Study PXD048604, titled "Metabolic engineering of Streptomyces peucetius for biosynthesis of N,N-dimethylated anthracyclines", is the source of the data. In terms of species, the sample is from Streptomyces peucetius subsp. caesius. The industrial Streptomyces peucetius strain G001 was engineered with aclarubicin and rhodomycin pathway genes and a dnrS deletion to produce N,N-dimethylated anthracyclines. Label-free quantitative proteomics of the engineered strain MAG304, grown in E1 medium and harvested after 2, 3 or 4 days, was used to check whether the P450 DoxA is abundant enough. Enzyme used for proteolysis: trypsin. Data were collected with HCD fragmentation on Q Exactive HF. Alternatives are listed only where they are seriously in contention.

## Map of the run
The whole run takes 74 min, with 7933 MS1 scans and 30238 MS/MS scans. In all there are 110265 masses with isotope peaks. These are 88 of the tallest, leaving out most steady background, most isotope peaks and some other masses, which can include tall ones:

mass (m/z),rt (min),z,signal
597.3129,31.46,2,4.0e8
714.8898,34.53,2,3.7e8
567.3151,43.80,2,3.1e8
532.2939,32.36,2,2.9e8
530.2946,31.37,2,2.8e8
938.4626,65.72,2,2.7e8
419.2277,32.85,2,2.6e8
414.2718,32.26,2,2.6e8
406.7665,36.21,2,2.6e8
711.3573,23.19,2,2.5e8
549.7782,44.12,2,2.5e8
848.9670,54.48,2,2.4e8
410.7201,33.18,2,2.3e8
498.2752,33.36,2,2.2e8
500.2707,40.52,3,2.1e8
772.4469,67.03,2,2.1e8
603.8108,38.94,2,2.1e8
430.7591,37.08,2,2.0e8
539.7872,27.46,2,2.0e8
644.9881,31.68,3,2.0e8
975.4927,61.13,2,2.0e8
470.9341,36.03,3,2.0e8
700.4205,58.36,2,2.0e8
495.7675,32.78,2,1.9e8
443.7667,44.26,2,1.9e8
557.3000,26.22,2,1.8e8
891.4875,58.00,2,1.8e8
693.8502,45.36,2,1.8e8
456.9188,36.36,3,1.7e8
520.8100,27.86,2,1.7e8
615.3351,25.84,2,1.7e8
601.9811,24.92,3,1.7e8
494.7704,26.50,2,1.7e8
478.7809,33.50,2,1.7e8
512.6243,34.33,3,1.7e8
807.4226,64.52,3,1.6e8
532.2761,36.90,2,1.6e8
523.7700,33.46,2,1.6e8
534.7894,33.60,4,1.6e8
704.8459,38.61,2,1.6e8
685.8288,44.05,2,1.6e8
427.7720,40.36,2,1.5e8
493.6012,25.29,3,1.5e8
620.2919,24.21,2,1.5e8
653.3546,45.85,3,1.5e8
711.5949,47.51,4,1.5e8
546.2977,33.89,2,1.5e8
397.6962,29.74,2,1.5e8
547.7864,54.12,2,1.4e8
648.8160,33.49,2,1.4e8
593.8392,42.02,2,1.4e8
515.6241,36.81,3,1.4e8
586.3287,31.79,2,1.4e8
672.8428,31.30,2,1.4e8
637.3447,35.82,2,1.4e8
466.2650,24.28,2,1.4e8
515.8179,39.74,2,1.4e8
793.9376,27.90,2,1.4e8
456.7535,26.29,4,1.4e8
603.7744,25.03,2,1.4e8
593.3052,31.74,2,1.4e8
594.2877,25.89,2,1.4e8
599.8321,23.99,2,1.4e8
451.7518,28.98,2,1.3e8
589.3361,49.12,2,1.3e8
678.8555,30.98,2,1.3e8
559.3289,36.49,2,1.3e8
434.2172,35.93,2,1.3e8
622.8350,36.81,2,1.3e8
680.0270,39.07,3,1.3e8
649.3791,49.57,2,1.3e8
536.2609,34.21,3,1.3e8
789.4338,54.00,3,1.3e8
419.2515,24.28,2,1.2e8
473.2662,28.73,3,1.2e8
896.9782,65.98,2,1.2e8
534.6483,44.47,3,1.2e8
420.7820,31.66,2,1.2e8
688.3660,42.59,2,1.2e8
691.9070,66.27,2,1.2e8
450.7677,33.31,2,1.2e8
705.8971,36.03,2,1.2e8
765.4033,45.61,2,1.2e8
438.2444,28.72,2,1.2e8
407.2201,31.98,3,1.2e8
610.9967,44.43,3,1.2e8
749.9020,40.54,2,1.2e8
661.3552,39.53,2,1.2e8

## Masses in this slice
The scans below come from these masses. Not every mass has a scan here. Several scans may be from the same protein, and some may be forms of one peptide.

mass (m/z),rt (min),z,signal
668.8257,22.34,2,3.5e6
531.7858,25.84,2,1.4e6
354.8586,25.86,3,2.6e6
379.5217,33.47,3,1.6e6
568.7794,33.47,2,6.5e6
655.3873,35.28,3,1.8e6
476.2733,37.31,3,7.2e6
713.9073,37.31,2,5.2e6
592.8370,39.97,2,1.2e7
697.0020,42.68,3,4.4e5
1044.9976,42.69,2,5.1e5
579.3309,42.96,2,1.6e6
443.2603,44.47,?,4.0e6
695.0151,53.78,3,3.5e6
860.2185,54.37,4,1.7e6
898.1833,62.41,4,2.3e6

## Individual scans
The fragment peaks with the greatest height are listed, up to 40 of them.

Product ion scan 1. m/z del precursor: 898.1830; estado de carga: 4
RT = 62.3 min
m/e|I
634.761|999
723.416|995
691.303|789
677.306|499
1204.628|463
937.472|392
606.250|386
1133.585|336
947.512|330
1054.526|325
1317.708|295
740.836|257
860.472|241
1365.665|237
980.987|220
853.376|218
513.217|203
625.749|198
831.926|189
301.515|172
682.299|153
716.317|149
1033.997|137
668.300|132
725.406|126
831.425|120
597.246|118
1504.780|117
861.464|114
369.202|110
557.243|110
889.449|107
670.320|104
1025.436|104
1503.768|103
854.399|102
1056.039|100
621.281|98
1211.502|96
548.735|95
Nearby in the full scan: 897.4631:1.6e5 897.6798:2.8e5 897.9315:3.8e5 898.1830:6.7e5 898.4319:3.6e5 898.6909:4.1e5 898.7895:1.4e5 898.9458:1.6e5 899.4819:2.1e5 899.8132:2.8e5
Peak labels: [(723.416, "y(7)"), (860.472, "y(8)"), (947.512, "y(9)"), (1133.585, "y(10)"), (1204.628, "y(11)"), (1317.708, "y(12)"), (1503.768, "y(13)"), (831.425, "y(15)++"), (937.472, "y(17)++"), (980.987, "y(18)++"), (1054.526, "y(19)++"), (716.317, "b(6)"), (853.376, "b(7)"), (1025.436, "b(9)"), (513.217, "b(9)++"), (548.735, "b(10)++"), (1211.502, "b(11)"), (606.250, "b(11)++"), (634.761, "b(12)++"), (691.303, "b(13)++"), (740.836, "b(14)++"), (597.246, "b(11)-H2O++"), (625.749, "b(12)-H2O++"), (682.299, "b(13)-H2O++"), (670.320, "internal PDSAWL"), (831.926, "y(15)++ iso1"), (1504.780, "y(13) iso1")]
Shortlist:
1) EVDRSEHGDADGLVFSPDSAWLAWSHPGPSPLR with an M+2 precursor, 70%
2) EVDRSEHGDADGLVFSPDSAWIAWSHPGPSPLR with an M+2 precursor, 30%
Leucine and isoleucine cannot be told apart here.
Source protein: Tricorn protease homolog (OGH68_11550, A0ABY6I7V6)

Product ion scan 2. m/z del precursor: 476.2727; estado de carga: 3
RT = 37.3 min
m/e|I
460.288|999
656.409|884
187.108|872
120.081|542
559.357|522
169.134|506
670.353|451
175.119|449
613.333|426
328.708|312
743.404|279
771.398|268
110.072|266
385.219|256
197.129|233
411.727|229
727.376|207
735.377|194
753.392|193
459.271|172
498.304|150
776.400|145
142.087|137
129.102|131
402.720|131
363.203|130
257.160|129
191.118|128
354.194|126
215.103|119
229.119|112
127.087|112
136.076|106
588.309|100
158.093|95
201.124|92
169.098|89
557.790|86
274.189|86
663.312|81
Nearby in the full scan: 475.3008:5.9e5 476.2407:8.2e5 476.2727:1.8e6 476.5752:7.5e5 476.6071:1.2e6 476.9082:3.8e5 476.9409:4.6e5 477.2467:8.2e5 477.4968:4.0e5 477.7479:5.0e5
Peak labels: [(175.119, "y(1)"), (274.189, "y(2)"), (460.288, "y(4)"), (559.357, "y(5)"), (656.409, "y(6)"), (328.708, "y(6)++"), (385.219, "b(3)"), (498.304, "b(4)"), (613.333, "b(5)"), (670.353, "b(6)"), (771.398, "b(7)"), (158.093, "y(1)-NH3"), (257.160, "y(2)-NH3"), (120.081, "b(2)-NH3++"), (753.392, "b(7)-H2O"), (743.404, "a(7)"), (169.098, "internal VS-H2O"), (169.134, "internal PV-CO"), (187.108, "internal VS"), (197.129, "internal PV"), (201.124, "internal VE-CO"), (229.119, "internal VE")]
Shortlist:
1) RVELDGTPVSVVR, 99%
Source protein: Non-heme iron oxygenase ferredoxin subunit (OGH68_08315, A0ABY6I418)

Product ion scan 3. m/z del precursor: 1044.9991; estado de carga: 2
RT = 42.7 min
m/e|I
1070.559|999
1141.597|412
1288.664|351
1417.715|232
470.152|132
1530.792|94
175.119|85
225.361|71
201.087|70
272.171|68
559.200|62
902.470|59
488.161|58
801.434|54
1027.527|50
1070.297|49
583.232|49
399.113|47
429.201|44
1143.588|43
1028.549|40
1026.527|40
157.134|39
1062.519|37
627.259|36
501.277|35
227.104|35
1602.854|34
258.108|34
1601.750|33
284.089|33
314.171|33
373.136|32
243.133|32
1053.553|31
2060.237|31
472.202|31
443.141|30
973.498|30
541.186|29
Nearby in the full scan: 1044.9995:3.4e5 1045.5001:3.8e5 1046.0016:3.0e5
Peak labels: [(175.119, "y(1)"), (272.171, "y(2)"), (501.277, "y(5)"), (902.470, "y(10)"), (973.498, "y(11)"), (1070.559, "y(12)"), (1141.597, "y(13)"), (1288.664, "y(14)"), (1417.715, "y(15)"), (1530.792, "y(16)"), (201.087, "b(2)"), (258.108, "b(3)"), (373.136, "b(4)"), (488.161, "b(5)"), (559.200, "b(6)"), (470.152, "b(5)-H2O"), (541.186, "b(6)-H2O"), (243.133, "internal LE"), (314.171, "internal ALE"), (429.201, "internal DALE")]
Shortlist:
1) AEGDDALEFAPATGTAAGATPR, 99%
Source protein: Tricorn protease homolog (OGH68_11550, A0ABY6I7V6)

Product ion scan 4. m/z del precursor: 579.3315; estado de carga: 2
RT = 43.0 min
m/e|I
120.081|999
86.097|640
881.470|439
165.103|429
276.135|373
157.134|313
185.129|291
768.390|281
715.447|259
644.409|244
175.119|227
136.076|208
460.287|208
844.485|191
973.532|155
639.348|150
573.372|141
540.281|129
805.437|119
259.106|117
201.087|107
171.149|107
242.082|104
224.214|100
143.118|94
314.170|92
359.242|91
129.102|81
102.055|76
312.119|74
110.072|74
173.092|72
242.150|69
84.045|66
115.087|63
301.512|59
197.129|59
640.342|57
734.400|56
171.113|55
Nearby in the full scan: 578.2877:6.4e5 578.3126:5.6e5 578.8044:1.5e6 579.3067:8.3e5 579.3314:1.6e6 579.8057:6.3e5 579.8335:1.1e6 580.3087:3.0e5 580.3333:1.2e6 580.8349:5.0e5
Peak labels: [(175.119, "y(1)"), (359.242, "y(3)"), (460.287, "y(4)"), (573.372, "y(5)"), (644.409, "y(6)"), (715.447, "y(7)"), (844.485, "y(8)"), (973.532, "y(9)"), (185.129, "b(2)"), (314.170, "b(3)"), (157.134, "a(2)"), (84.045, "imm E-H2O"), (86.097, "imm L/I"), (102.055, "imm E")]
Shortlist:
1) LAEEAALTALR, 99%

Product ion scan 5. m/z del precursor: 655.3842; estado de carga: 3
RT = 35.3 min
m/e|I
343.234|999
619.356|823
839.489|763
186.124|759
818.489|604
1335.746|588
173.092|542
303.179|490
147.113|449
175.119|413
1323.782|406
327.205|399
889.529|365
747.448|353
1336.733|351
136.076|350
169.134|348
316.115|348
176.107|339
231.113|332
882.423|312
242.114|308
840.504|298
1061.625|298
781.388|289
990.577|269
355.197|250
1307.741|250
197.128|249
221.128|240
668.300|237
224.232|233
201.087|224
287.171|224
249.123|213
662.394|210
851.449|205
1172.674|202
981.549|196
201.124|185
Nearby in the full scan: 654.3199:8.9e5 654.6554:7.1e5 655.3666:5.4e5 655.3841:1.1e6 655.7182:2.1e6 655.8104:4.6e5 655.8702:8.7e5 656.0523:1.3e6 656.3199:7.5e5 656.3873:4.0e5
Peak labels: [(147.113, "y(1)"), (343.234, "y(3)"), (1323.782, "y(12)"), (662.394, "y(12)++"), (747.448, "y(14)++"), (839.489, "y(16)++"), (287.171, "b(3)"), (242.114, "internal PSG"), (355.197, "internal PSGL"), (136.076, "imm Y")]
Shortlist:
1) TGKPSGLPATRPVPVYPVK, 90%
Source protein: Non-heme iron oxygenase ferredoxin subunit (OGH68_08315, A0ABY6I418)

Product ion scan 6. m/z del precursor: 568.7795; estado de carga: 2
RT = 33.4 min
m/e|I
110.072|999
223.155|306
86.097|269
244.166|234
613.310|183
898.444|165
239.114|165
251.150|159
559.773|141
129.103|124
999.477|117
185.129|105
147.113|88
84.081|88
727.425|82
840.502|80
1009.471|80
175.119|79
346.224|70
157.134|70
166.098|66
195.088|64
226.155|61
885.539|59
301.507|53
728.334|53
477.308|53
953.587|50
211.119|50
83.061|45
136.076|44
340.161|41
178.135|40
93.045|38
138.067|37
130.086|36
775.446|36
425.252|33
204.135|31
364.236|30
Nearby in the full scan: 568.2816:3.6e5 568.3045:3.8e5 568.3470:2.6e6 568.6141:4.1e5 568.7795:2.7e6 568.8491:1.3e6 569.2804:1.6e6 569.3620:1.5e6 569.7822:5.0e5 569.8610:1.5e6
Peak labels: [(175.119, "y(1)"), (613.310, "y(5)"), (898.444, "y(8)"), (239.114, "b(2)"), (728.334, "b(7)"), (211.119, "a(2)"), (559.773, "p-H2O++"), (86.097, "imm L/I"), (110.072, "imm H"), (136.076, "imm Y")]
Shortlist:
1) HTGLDGFYAR, 99%
Source protein: Tricorn protease homolog (OGH68_11550, A0ABY6I7V6)

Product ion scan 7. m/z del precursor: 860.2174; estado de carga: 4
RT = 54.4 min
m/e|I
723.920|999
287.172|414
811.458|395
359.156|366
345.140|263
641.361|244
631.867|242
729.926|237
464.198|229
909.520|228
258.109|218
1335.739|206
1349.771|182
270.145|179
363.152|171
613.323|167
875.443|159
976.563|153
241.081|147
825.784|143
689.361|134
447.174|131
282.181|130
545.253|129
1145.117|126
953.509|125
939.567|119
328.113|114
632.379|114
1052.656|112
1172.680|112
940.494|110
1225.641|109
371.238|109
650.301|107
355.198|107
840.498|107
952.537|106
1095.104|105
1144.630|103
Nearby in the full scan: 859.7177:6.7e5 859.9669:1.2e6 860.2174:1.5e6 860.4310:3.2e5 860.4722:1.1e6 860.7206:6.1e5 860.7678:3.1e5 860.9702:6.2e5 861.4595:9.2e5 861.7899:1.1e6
Peak labels: [(363.152, "y(3)"), (464.198, "y(4)"), (650.301, "y(6)"), (287.172, "b(3)"), (641.361, "b(7)"), (631.867, "b(13)++"), (729.926, "b(15)++"), (811.458, "b(16)++"), (909.520, "b(18)++"), (825.784, "b(24)+++"), (345.140, "y(3)-H2O"), (447.174, "y(4)-NH3"), (545.253, "y(5)-H2O"), (270.145, "b(3)-NH3"), (1335.739, "b(26)-NH3++"), (258.109, "internal QE"), (282.181, "internal LPA"), (355.198, "internal PSGL"), (359.156, "internal TQE")]
Shortlist:
1) TGKPSGLPATRPVPVYPVKIEGDDVLVSVTQES with an M+2 precursor, 90%
Source protein: Non-heme iron oxygenase ferredoxin subunit (OGH68_08315, A0ABY6I418)

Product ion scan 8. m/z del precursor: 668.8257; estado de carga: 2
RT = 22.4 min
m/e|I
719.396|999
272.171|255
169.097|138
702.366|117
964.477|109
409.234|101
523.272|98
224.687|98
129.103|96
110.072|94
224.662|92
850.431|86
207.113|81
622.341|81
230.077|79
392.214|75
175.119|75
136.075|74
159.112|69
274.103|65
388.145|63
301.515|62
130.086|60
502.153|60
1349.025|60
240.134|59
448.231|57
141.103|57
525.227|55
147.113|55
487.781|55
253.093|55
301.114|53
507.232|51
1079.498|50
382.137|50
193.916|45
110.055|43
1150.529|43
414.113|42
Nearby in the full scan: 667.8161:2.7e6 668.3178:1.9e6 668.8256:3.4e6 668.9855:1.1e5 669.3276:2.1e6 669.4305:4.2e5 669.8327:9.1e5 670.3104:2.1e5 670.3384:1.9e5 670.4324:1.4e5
Peak labels: [(175.119, "y(1)"), (272.171, "y(2)"), (409.234, "y(3)"), (523.272, "y(4)"), (622.341, "y(5)"), (719.396, "y(6)"), (850.431, "y(7)"), (964.477, "y(8)"), (1079.498, "y(9)"), (1150.529, "y(10)"), (702.366, "y(6)-NH3"), (169.097, "b(2)-H2O"), (240.134, "b(3)-H2O"), (159.112, "a(2)"), (230.077, "internal DN"), (274.103, "internal SAD"), (301.114, "internal ADN"), (388.145, "internal SADN"), (448.231, "internal PVNH"), (110.072, "imm H")]
Shortlist:
1) VSADNMPVNHPR, 99%
Source protein: Tricorn protease homolog (OGH68_11550, A0ABY6I7V6)

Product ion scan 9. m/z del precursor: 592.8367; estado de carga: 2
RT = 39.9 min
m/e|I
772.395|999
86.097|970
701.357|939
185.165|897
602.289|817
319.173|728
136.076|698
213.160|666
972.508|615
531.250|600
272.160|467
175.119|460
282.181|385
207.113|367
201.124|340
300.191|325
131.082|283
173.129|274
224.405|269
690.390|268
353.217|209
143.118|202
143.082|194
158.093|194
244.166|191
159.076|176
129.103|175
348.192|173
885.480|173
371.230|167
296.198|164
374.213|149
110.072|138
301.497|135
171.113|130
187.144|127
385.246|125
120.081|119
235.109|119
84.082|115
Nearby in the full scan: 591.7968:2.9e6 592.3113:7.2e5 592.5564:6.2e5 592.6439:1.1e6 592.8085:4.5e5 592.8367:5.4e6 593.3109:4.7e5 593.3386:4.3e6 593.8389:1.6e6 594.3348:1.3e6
Peak labels: [(175.119, "y(1)"), (319.173, "y(3)"), (531.250, "y(5)"), (602.289, "y(6)"), (701.357, "y(7)"), (772.395, "y(8)"), (885.480, "y(9)"), (972.508, "y(10)"), (213.160, "b(2)"), (300.191, "b(3)"), (158.093, "y(1)-NH3"), (282.181, "b(3)-H2O"), (185.165, "a(2)"), (143.118, "internal AV-CO"), (171.113, "internal AV"), (173.129, "internal LS-CO"), (201.124, "internal LS"), (272.160, "internal SLA"), (371.230, "internal SLAV"), (385.246, "internal LSLA"), (86.097, "imm L/I")]
Shortlist:
1) VLSLAVAPDGSR, 99%
Source protein: Tricorn protease homolog (OGH68_11550, A0ABY6I7V6)

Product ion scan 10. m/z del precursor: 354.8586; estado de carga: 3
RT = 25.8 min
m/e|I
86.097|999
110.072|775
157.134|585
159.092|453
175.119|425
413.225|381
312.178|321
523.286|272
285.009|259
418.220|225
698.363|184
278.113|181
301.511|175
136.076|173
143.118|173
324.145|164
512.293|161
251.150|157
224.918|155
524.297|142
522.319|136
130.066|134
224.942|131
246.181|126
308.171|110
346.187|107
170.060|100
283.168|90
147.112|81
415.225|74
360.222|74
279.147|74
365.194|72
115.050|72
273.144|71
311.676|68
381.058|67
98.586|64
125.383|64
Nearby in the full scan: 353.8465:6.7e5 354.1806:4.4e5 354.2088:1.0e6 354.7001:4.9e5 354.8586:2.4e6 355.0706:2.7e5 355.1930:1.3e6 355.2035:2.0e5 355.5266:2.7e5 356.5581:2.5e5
Peak labels: [(175.119, "y(1)"), (312.178, "y(2)"), (413.225, "y(3)"), (512.293, "y(4)"), (418.220, "y(6)++"), (279.147, "y(6)+++"), (115.050, "b(2)"), (365.194, "b(4)"), (251.150, "internal IH"), (308.171, "internal GIH"), (324.145, "internal HW"), (86.097, "imm L/I"), (110.072, "imm H"), (159.092, "imm W")]
Shortlist:
1) GGIHWVTHR, 95%
Source protein: Tricorn protease homolog (OGH68_11550, A0ABY6I7V6)

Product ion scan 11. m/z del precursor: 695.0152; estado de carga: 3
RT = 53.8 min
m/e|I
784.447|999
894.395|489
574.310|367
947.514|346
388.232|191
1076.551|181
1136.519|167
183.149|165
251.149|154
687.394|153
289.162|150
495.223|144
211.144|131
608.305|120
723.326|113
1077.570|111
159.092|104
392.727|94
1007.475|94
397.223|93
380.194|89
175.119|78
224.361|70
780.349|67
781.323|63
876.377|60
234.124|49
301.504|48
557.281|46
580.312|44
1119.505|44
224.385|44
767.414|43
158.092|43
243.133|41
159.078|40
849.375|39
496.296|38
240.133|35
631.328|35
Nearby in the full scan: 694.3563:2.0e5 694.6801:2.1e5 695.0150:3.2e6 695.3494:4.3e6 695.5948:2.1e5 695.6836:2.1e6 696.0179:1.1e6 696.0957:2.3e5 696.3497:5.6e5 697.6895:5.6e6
Peak labels: [(175.119, "y(1)"), (289.162, "y(3)"), (388.232, "y(4)"), (574.310, "y(5)"), (687.394, "y(6)"), (784.447, "y(7)"), (392.727, "y(7)++"), (947.514, "y(8)"), (1076.551, "y(9)"), (251.149, "b(2)"), (380.194, "b(3)"), (495.223, "b(4)"), (608.305, "b(5)"), (723.326, "b(6)"), (780.349, "b(7)"), (894.395, "b(8)"), (1007.475, "b(9)"), (1136.519, "b(10)"), (158.092, "y(1)-NH3"), (557.281, "y(5)-NH3"), (767.414, "y(7)-NH3"), (876.377, "b(8)-H2O"), (1119.505, "b(10)-NH3"), (580.312, "a(5)"), (183.149, "internal PL-CO"), (211.144, "internal PL"), (243.133, "internal IE"), (397.223, "internal PLW"), (159.092, "imm W")]
Shortlist:
1) LHEDIDGNIEYPLWVGGR, 99%
Source protein: Tricorn protease homolog (OGH68_11550, A0ABY6I7V6)

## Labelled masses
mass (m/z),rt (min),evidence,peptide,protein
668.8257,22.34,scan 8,VSADNMPVNHPR,Tricorn protease homolog (A0ABY6I7V6)
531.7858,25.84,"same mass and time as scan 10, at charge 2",GGIHWVTHR,Tricorn protease homolog (A0ABY6I7V6)
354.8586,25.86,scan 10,GGIHWVTHR,Tricorn protease homolog (A0ABY6I7V6)
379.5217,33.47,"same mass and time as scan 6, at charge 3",HTGLDGFYAR,Tricorn protease homolog (A0ABY6I7V6)
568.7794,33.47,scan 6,HTGLDGFYAR,Tricorn protease homolog (A0ABY6I7V6)
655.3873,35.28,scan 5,TGKPSGLPATRPVPVYPVK,Non-heme iron oxygenase ferredoxin subunit (A0ABY6I418)
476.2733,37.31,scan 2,RVELDGTPVSVVR,Non-heme iron oxygenase ferredoxin subunit (A0ABY6I418)
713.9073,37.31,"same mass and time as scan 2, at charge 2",RVELDGTPVSVVR,Non-heme iron oxygenase ferredoxin subunit (A0ABY6I418)
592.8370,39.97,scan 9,VLSLAVAPDGSR,Tricorn protease homolog (A0ABY6I7V6)
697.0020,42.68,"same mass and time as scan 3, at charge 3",AEGDDALEFAPATGTAAGATPR,Tricorn protease homolog (A0ABY6I7V6)
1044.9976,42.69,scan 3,AEGDDALEFAPATGTAAGATPR,Tricorn protease homolog (A0ABY6I7V6)
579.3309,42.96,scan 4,LAEEAALTALR,-
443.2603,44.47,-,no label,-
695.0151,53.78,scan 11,LHEDIDGNIEYPLWVGGR,Tricorn protease homolog (A0ABY6I7V6)
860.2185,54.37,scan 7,TGKPSGLPATRPVPVYPVKIEGDDVLVSVTQES with an M+2 precursor,Non-heme iron oxygenase ferredoxin subunit (A0ABY6I418)
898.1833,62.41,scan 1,EVDRSEHGDADGLVFSPDSAWLAWSHPGPSPLR with an M+2 precursor (I or L uncertain),Tricorn protease homolog (A0ABY6I7V6)

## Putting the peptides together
- Scans 1, 3, 6, 8, 9, 10 and 11: 7 peptides of Tricorn protease homolog (OGH68_11550, A0ABY6I7V6). These scans cover residues 38-49, 182-199, 225-234, 305-313, 348-369, 379-390 and 412-444 of its 1067 residues.
- Scans 2, 5 and 7: 3 peptides of Non-heme iron oxygenase ferredoxin subunit (OGH68_08315, A0ABY6I418). These scans cover residues 19-31 and 73-105 of its 105 residues.